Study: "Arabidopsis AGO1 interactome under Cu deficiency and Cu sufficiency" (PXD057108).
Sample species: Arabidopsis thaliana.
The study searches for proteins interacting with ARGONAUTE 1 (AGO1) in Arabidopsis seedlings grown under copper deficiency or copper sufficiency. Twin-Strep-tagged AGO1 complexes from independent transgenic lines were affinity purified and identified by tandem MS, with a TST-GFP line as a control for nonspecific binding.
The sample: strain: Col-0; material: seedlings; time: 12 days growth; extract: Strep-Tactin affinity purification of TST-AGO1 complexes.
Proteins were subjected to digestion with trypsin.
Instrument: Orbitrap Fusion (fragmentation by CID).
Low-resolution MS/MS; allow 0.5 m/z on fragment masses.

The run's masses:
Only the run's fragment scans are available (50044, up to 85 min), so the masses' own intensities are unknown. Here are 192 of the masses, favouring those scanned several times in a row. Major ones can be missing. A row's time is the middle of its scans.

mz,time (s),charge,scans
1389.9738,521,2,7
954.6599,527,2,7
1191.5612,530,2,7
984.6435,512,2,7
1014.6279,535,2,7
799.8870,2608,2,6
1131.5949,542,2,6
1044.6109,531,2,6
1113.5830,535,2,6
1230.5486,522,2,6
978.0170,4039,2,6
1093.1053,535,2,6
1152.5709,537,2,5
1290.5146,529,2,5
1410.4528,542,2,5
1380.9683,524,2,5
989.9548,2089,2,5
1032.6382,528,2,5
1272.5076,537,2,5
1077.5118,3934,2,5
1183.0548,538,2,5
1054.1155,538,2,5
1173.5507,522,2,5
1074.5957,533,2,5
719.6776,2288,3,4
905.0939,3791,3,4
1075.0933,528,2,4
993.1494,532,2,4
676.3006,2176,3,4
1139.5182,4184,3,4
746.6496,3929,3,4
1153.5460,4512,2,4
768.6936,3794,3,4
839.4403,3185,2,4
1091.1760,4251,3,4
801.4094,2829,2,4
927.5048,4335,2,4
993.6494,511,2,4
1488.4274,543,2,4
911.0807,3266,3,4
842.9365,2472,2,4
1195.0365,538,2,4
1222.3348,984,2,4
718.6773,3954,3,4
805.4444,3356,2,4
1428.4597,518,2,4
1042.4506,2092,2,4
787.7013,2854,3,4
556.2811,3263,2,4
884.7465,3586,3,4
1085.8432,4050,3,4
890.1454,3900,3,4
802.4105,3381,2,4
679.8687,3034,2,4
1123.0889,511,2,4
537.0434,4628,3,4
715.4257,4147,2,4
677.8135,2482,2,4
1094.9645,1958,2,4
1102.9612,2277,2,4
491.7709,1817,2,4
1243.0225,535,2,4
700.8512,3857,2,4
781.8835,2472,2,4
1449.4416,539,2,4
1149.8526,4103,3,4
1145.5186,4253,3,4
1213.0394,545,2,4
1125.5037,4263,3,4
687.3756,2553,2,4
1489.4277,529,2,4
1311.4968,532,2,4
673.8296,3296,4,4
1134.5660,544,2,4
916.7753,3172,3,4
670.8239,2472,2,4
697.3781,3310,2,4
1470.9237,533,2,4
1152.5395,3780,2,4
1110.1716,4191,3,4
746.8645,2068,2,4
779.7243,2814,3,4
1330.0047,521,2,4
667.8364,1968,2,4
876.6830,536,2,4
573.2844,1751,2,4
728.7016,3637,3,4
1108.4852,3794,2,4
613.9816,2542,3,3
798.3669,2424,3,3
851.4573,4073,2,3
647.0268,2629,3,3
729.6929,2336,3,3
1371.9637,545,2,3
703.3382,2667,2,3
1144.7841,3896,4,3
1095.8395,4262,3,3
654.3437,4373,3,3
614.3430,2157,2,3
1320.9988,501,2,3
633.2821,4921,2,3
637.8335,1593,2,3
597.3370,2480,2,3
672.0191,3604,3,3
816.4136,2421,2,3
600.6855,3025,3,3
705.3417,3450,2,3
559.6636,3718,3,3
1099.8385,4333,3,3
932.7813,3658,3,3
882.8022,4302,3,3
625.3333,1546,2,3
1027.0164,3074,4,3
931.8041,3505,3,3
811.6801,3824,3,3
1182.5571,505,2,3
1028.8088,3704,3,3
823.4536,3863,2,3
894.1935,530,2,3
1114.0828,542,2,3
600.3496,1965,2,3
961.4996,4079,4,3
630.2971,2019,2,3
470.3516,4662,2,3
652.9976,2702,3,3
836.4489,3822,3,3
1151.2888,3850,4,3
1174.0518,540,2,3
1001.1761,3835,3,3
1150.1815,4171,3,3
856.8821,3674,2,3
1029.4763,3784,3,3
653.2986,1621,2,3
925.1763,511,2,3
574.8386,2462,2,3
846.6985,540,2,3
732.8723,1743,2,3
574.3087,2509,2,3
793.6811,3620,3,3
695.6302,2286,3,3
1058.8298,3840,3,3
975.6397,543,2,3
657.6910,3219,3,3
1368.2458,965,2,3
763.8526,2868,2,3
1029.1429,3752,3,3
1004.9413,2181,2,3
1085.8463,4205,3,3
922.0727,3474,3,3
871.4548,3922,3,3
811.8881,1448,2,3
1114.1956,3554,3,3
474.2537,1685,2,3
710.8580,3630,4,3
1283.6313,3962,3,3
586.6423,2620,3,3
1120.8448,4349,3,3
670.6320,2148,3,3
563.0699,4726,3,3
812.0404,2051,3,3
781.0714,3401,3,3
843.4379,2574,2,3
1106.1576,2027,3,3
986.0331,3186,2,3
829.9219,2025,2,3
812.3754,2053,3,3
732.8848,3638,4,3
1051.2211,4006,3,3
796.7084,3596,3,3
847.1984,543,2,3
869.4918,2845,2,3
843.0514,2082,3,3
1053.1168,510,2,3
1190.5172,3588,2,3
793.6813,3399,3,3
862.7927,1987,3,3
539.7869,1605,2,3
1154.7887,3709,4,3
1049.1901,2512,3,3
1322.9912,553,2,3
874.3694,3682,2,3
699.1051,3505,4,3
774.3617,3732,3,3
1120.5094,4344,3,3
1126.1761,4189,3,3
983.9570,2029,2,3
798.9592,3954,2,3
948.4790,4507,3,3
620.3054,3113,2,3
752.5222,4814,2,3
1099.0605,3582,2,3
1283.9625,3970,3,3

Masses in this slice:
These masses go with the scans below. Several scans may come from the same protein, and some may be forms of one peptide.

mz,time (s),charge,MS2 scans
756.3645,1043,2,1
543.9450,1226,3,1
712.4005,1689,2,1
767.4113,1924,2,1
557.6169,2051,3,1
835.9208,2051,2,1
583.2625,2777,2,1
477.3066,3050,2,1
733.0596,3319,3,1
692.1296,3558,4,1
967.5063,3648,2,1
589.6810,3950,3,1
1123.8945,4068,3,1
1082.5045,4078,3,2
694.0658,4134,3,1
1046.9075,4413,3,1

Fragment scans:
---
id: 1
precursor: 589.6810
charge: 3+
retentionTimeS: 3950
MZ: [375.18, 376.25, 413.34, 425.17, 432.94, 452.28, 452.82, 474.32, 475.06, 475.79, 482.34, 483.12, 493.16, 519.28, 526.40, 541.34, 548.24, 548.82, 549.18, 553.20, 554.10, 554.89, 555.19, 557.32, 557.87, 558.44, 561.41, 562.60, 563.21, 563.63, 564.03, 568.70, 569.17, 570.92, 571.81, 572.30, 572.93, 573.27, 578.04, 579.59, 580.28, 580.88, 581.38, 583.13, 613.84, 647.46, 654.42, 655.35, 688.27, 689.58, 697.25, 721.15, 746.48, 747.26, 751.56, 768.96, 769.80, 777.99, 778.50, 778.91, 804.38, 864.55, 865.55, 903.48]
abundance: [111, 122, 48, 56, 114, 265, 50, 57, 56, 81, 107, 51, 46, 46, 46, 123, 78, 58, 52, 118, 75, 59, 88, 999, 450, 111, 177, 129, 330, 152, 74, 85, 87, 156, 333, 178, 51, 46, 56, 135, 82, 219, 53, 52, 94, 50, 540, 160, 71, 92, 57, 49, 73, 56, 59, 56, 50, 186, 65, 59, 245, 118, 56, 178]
ID: VLQSLIPIVDQSVVEK, probability 99%
Source protein: Serine/threonine-protein phosphatase 2A 65 kDa regulatory subunit A beta isoform (PP2AA2, Q38950)
Peaks accounted for:
- 557.32: y10^2
- 654.42: b6
- 452.28: y8^2
- 804.38: y7
- 777.99: y14^2
- 903.48: y8
- 561.41: y5
- 655.35: b6 isotope
- 541.34: b5
- 864.55: b8
- 432.94: b8^2
- 375.18: y3
- 482.34: b9^2
- 613.84: y11^2
- 746.48: b14^2
- 751.56: b7
- 474.32: y4
- 865.55: b8 isotope

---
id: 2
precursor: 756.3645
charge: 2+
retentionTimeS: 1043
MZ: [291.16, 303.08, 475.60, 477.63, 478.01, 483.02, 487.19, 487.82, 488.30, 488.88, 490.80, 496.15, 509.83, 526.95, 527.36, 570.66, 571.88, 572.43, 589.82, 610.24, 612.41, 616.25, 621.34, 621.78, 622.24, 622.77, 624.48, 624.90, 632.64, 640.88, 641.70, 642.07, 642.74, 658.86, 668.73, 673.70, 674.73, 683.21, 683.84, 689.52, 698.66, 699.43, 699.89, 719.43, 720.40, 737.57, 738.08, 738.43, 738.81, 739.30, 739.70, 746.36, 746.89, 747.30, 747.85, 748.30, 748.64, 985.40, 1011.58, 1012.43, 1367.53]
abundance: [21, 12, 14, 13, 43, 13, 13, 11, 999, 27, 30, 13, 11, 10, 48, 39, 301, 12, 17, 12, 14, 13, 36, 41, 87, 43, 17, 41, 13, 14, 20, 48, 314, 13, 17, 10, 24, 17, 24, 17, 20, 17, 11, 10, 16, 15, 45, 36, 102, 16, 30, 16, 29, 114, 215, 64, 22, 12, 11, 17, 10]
ID: QEQDQAAVDSHRK, probability 80%
Source protein: 3-ketoacyl-CoA thiolase 2, peroxisomal (PED1, Q56WD9), if the peptide is right
Peaks accounted for:
- 642.74: y5
- 747.30: precursor-H2O^2
- 527.36: y4

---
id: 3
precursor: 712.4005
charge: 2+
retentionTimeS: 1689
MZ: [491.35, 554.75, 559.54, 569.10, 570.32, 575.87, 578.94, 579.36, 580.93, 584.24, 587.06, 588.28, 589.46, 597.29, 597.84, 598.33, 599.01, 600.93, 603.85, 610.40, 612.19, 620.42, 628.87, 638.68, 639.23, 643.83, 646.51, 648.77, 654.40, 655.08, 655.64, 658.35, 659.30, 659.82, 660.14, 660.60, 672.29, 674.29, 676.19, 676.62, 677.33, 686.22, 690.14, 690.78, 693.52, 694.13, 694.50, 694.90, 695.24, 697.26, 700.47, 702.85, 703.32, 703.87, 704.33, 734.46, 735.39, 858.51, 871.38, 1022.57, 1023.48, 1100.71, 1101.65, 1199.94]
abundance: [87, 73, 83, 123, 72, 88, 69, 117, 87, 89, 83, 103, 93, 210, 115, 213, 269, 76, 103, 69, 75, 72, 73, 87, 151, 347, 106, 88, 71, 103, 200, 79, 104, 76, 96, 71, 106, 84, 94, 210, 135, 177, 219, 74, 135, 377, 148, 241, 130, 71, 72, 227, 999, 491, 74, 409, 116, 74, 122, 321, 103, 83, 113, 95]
ID: HSVGATHPVHLIR, probability 99%
Source protein: Ricin B-like lectin EULS3 (EULS3, Q945P1)
Peaks accounted for:
- 703.32: precursor-H2O^2
- 734.46: y6
- 643.83: y12^2
- 690.14: b7
- 871.38: y7
- 735.39: y6 isotope
- 672.29: b7-H2O
- 1100.71: y10
- 620.42: y5-NH3

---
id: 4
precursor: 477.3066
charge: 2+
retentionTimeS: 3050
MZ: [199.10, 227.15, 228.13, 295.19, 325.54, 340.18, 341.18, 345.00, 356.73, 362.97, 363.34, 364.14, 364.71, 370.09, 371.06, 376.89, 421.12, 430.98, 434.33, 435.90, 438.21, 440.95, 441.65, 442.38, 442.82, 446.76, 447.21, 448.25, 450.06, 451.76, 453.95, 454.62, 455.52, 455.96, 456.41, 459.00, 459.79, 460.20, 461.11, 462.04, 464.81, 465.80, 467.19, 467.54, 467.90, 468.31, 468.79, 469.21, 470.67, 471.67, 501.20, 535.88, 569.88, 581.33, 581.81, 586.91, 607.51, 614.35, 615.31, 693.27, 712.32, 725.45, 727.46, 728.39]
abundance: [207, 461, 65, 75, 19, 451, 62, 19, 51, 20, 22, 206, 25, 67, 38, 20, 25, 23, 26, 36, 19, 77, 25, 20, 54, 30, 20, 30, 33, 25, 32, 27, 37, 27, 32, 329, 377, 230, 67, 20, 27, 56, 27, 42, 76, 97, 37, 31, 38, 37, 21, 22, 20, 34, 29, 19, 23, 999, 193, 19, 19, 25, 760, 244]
ID: LLLLQPEK, probability 40%
Source protein: Agamous-like MADS-box protein AGL53 (AGL53, Q7X9N2) (or a close relative), if the peptide is right
Peaks accounted for:
- 614.35: y5
- 727.46: y6
- 227.15: b2
- 340.18: b3
- 728.39: y6 isotope
- 199.10: a2
- 364.14: y6^2
- 615.31: y5 isotope
- 468.31: precursor-H2O^2
- 581.33: b5
- 501.20: y4

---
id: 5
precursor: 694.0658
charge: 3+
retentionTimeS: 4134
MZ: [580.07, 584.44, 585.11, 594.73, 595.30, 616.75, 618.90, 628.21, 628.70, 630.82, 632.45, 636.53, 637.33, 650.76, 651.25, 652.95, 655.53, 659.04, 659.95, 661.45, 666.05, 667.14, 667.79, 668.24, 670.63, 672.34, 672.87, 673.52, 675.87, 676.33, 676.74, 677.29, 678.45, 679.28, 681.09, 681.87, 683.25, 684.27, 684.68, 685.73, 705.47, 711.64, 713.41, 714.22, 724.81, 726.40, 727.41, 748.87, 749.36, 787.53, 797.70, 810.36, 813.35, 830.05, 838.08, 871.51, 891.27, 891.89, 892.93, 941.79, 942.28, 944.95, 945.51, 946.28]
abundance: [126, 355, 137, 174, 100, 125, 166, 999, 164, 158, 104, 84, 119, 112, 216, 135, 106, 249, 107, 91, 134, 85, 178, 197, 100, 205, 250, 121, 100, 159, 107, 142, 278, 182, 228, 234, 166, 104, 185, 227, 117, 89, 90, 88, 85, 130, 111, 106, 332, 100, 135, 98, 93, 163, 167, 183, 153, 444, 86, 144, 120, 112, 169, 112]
ID: VVPLFEKLADLEAAPAAVAR, probability 90%
Source protein: Phosphoenolpyruvate carboxylase 1 (PPC1, Q9MAH0) (or a close relative)
Peaks accounted for:
- 628.21: y18^3
- 584.44: y6
- 749.36: b14^2
- 726.40: y8
- 655.53: y7

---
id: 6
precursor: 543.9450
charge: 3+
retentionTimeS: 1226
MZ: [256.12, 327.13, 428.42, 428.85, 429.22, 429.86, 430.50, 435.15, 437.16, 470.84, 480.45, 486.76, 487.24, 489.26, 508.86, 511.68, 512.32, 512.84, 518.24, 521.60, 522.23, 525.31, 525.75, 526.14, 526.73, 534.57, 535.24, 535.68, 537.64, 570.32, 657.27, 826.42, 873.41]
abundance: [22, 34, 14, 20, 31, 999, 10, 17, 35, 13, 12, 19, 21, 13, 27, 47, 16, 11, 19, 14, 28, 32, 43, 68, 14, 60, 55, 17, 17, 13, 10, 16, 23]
ID: FSYFNNNKKSQPR, probability 45% / AIAAC[+57.0215]TETIETHKGK, probability 10%
The fragments do not clearly separate these candidates.
Source protein: Dof zinc finger protein DOF4.2 (DOF4.2, Q9SUB1), if the peptide is right
Peaks accounted for (first sequence):
- 429.22: y7^2
- 487.24: y4

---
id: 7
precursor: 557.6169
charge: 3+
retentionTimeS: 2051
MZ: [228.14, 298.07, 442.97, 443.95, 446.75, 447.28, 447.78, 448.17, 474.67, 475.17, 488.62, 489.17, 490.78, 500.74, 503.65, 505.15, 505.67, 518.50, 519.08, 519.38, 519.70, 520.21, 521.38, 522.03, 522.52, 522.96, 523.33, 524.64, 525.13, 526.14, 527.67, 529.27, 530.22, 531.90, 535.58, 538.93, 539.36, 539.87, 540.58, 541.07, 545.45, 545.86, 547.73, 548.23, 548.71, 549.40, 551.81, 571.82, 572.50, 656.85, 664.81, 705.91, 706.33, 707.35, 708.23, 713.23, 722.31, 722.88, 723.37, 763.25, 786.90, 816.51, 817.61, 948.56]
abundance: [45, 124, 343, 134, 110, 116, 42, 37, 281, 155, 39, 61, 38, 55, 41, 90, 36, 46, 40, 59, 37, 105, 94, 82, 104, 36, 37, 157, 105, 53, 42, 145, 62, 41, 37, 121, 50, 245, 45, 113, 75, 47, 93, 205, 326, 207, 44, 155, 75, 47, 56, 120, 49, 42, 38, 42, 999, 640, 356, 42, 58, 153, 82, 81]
ID: VKDADGHPC[+57.0215]FALVNK, probability 99%
Source protein: Ricin B-like lectin EULS3 (EULS3, Q945P1)
Peaks accounted for:
- 722.31: y13^2
- 474.67: y8^2
- 524.64: y14^3
- 571.82: y10^2
- 529.27: b5
- 705.91: b13^2
- 948.56: y8
- 530.22: b5 isotope
- 664.81: y12^2
- 228.14: b2
- 490.78: b9^2

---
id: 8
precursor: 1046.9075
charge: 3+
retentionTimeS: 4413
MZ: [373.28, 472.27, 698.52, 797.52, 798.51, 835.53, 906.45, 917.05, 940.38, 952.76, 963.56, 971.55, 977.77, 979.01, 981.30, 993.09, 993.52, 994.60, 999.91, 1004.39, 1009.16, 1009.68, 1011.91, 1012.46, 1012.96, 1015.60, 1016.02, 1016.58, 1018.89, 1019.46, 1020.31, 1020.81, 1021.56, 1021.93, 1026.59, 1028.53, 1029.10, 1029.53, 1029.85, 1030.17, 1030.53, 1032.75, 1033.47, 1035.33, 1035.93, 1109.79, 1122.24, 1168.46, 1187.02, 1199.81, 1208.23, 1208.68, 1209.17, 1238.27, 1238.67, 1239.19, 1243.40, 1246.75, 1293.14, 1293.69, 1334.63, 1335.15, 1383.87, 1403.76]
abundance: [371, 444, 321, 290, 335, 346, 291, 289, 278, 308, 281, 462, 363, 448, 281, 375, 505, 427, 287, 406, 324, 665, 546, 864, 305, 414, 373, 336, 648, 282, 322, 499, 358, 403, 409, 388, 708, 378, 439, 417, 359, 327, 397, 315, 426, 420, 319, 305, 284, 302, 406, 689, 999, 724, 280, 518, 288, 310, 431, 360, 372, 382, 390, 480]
ID: TAAFC[+57.0215]IPVLEKIDQDN[+0.9840]NVIQAVIIVPTR, probability 20% / TAAFC[+57.0215]IPVLEKIDQ[+0.9840]DNNVIQAVIIVPTR, probability 15% / TAAFC[+57.0215]IPVLEKIDQDNN[+0.9840]VIQAVIIVPTR, probability 15%
Positional isomers that this scan does not fully resolve.
Source protein: DEAD-box ATP-dependent RNA helicase 8 (RH8, Q8RXK6), if the peptide is right
Peaks accounted for (first sequence):
- 1238.27: y22^2
- 1208.68: y11
- 472.27: y4
- 1109.79: y10
- 1015.60: b18^2
- 1383.87: b25^2
- 1334.63: b24^2
- 373.28: y3
- 698.52: y6
- 797.52: y7
- 917.05: y24^3
- 1019.46: y18^2

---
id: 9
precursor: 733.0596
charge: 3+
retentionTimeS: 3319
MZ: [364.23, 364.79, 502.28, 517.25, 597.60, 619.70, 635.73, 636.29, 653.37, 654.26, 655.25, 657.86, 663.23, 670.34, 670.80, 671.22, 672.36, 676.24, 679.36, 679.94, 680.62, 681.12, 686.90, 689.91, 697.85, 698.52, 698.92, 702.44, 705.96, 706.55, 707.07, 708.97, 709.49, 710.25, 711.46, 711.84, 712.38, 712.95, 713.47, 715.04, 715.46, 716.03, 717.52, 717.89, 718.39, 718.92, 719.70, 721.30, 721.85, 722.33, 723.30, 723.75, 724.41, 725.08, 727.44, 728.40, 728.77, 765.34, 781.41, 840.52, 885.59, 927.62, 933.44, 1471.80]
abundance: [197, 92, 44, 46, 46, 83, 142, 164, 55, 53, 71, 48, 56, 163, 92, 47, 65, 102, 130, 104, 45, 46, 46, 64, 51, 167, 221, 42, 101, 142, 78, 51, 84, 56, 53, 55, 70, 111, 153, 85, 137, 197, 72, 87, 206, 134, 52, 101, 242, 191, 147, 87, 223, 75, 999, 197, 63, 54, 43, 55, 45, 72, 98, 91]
ID: GFERPSPIQEESIPIALTGR, probability 90%
Source protein: DEAD-box ATP-dependent RNA helicase 8 (RH8, Q8RXK6)
Peaks accounted for:
- 727.44: y7
- 364.23: y7^2
- 728.40: y7 isotope
- 636.29: b11^2
- 670.34: b12-H2O^2
- 679.36: b12^2
- 933.44: b17^2
- 709.49: y7-H2O
- 927.62: y9
- 840.52: y8
- 517.25: y5

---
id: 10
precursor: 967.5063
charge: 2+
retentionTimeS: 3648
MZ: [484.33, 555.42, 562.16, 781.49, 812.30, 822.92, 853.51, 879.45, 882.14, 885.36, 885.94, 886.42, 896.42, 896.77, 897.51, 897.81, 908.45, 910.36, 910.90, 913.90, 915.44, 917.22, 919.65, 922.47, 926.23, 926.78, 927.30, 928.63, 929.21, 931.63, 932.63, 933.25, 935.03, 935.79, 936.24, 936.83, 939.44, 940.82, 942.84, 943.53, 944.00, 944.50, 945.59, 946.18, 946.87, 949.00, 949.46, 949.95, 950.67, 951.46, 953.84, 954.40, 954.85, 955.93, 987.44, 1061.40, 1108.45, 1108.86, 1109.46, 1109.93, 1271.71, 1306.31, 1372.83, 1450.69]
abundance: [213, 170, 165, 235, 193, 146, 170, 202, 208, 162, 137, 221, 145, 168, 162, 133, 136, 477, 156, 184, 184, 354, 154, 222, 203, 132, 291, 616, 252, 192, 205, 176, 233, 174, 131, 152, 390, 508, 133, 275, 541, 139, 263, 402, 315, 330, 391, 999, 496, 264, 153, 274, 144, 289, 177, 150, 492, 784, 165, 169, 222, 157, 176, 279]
ID: GNFKDTYPDDLLAPVLR, probability 90%
Source protein: 3-ketoacyl-CoA thiolase 2, peroxisomal (PED1, Q56WD9)
Peaks accounted for:
- 1108.45: y10
- 939.44: y16^2
- 1450.69: b13
- 781.49: y7
- 1271.71: y11
- 484.33: y4
- 882.14: y15^2
- 1372.83: y12
- 555.42: y5
- 562.16: b5
- 896.42: y8

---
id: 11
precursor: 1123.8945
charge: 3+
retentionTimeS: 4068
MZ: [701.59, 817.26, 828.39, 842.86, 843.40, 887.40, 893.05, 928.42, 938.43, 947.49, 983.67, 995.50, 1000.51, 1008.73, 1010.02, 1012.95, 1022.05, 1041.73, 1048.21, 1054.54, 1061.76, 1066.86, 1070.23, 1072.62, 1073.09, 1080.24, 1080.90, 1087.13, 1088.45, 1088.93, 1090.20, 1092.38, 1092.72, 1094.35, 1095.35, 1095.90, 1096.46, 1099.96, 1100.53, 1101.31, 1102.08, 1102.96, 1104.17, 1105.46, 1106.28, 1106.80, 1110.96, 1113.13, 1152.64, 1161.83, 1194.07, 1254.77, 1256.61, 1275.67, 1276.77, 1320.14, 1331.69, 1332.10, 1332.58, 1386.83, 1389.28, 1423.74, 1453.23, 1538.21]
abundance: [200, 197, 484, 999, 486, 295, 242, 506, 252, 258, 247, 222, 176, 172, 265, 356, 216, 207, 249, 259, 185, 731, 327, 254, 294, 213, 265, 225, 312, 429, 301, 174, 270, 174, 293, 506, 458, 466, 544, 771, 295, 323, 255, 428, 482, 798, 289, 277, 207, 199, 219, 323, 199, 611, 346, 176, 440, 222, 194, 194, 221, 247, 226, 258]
ID: not identified

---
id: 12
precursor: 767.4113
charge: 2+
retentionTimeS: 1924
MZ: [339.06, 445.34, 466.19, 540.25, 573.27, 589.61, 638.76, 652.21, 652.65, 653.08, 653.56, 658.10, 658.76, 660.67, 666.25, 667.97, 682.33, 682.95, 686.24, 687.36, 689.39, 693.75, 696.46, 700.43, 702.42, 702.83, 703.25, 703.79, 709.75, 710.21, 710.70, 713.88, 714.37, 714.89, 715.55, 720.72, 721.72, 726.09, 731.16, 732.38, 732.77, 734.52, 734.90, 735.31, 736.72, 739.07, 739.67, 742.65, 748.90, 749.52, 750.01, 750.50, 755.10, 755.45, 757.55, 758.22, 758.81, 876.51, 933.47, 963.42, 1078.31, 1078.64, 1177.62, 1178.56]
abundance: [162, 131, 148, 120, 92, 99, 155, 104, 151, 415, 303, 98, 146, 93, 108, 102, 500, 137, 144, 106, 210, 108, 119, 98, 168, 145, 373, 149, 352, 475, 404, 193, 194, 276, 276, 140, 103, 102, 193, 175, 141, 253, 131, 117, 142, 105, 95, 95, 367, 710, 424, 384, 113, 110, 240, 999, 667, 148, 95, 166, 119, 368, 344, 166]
ID: AVSVVDSSSEKLGGAK, probability 99%
Source protein: Molybdopterin biosynthesis protein CNX1 (CNX1, Q39054)
Peaks accounted for:
- 758.22: precursor-H2O^2
- 682.33: y14^2
- 1078.64: y11
- 1177.62: y12
- 702.42: y7
- 963.42: y10
- 1178.56: y12 isotope
- 876.51: y9
- 445.34: y5
- 589.61: y12^2
- 573.27: y6

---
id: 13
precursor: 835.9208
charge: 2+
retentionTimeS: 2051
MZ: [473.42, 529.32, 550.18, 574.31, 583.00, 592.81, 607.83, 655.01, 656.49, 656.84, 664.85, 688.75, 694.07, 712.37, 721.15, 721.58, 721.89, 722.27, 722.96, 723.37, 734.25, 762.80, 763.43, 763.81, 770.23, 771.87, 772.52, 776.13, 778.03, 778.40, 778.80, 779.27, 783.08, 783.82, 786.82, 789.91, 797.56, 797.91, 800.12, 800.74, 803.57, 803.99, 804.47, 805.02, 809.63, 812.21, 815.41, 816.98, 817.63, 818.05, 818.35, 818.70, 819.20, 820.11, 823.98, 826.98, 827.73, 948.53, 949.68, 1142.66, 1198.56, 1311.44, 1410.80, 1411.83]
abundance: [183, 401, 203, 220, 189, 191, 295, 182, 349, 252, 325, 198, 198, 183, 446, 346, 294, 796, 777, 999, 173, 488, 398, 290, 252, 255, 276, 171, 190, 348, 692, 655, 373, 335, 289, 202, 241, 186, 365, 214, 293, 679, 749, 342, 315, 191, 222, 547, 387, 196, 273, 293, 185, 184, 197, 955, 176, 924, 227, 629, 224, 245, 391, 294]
Same neutral mass as scan 7, in a different charge state and at about the same time. The peaks in common include scan 7's b5, y8 and y12^2.
ID: VKDADGHPC[+57.0215]FALVNK, probability 99%
Source protein: Ricin B-like lectin EULS3 (EULS3, Q945P1)
Peaks accounted for:
- 723.37: b7
- 826.98: precursor-H2O^2
- 948.53: y8
- 1142.66: y10
- 529.32: b5
- 1410.80: b13
- 656.49: b12^2
- 664.85: y12^2
- 1411.83: b13 isotope
- 949.68: y8 isotope
- 1198.56: b11
- 473.42: y4

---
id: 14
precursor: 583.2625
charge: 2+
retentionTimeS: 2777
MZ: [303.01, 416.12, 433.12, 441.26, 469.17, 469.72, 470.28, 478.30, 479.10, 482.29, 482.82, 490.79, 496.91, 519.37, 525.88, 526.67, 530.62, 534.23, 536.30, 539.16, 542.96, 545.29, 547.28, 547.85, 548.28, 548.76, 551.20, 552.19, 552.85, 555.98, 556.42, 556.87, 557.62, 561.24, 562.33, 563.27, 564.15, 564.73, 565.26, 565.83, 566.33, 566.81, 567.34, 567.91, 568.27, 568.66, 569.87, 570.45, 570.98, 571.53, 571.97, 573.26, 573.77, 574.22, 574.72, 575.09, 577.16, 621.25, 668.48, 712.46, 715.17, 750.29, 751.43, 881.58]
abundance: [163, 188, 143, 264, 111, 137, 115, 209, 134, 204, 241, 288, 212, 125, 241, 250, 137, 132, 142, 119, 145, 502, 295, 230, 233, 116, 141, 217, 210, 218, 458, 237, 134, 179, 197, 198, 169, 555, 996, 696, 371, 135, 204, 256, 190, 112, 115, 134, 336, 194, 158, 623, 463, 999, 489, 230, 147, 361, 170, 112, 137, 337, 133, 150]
ID: [+42.0106]-MELESTSNGR, probability 99%
Source protein: ABC transporter G family member 12 (ABCG12, Q9C8K2)
Peaks accounted for:
- 574.22: precursor-H2O^2
- 545.29: b4
- 621.25: y6
- 750.29: y7
- 496.91: y9^2
- 416.12: b3
- 303.01: b2
- 433.12: y4
- 715.17: b6-H2O
- 751.43: y7 isotope
- 534.23: y5

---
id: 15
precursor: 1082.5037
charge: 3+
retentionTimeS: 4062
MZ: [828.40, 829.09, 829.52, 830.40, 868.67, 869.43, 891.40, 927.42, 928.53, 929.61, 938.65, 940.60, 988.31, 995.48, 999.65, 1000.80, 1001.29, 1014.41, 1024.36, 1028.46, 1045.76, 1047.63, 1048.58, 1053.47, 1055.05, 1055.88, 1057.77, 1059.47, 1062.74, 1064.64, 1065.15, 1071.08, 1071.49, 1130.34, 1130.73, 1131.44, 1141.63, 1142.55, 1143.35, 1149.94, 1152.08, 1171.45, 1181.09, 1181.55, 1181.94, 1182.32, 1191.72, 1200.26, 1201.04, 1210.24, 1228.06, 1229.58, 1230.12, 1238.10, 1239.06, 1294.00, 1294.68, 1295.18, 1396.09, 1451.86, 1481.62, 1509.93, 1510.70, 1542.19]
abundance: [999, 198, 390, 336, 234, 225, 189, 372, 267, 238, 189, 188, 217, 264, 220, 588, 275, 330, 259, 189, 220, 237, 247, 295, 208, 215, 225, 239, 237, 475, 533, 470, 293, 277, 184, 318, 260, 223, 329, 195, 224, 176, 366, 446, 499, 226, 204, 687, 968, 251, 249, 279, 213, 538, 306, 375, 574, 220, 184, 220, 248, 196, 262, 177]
ID: unidentified

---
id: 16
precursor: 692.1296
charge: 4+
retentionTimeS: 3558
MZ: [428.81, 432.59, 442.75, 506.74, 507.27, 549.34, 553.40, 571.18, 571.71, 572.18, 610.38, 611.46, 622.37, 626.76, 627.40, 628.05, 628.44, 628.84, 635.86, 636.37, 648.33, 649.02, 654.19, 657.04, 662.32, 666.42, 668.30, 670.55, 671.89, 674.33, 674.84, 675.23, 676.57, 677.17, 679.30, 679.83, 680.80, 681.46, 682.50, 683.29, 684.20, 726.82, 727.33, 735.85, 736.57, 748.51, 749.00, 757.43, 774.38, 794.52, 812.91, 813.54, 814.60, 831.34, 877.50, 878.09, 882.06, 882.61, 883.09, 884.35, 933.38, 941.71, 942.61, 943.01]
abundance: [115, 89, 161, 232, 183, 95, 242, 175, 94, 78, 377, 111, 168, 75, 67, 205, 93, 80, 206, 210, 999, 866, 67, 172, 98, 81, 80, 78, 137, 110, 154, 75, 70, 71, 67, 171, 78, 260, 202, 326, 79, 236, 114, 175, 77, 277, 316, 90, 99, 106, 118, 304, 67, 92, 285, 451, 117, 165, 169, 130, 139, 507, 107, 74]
Relative to scan 9, the neutral mass is about 568.33 Da heavier. The peaks in common include scan 9's b11^2 and b12^2. Shifted by that mass, divided by the ion's charge: that scan's y7^2 to 648.33 (y12^2 here).
ID: GFERPSPIQEESIPIALTGRDILAR, probability 90%
Source protein: DEAD-box ATP-dependent RNA helicase 8 (RH8, Q8RXK6)
Peaks accounted for:
- 648.33: y12^2
- 941.71: y17^2
- 877.50: y16^2
- 748.51: y14^2
- 506.74: b9^2
- 635.86: b11^2
- 735.85: b13^2
- 812.91: y15^2
- 674.33: b6
- 679.30: b12^2

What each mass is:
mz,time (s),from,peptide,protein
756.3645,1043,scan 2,QEQDQAAVDSHRK (uncertain),"PED1, if the peptide is right"
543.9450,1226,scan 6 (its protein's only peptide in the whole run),FSYFNNNKKSQPR (only a guess),"DOF4.2, if the peptide is right (rests on one peptide)"
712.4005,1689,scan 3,HSVGATHPVHLIR,EULS3
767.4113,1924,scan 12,AVSVVDSSSEKLGGAK,CNX1
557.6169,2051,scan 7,VKDADGHPC[+57.0215]FALVNK,EULS3
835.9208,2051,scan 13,VKDADGHPC[+57.0215]FALVNK,EULS3
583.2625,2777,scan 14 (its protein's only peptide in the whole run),[+42.0106]-MELESTSNGR,ABCG12 (rests on one peptide)
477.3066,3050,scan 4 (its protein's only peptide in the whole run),LLLLQPEK (only a guess),"AGL53 (or a close relative), if the peptide is right (rests on one peptide)"
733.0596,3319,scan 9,GFERPSPIQEESIPIALTGR,RH8
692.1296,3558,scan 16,GFERPSPIQEESIPIALTGRDILAR,RH8
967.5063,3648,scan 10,GNFKDTYPDDLLAPVLR,PED1
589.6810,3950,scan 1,VLQSLIPIVDQSVVEK,PP2AA2
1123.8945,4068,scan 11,unknown,-
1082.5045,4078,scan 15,unknown,-
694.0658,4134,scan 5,VVPLFEKLADLEAAPAAVAR,PPC1 (or a close relative)
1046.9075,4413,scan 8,TAAFC[+57.0215]IPVLEKIDQDN[+0.9840]NVIQAVIIVPTR (only a guess),"RH8, if the peptide is right"

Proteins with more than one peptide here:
- Scans 3, 7 and 13: 2 peptides of Ricin B-like lectin EULS3 (EULS3, Q945P1). These scans cover residues 212-226 and 234-246 of its 317 residues.
- Scans 9 and 16: 2 peptides of DEAD-box ATP-dependent RNA helicase 8 (RH8, Q8RXK6). These scans cover residues 150-174 of its 505 residues. Scan 8 may belong here too.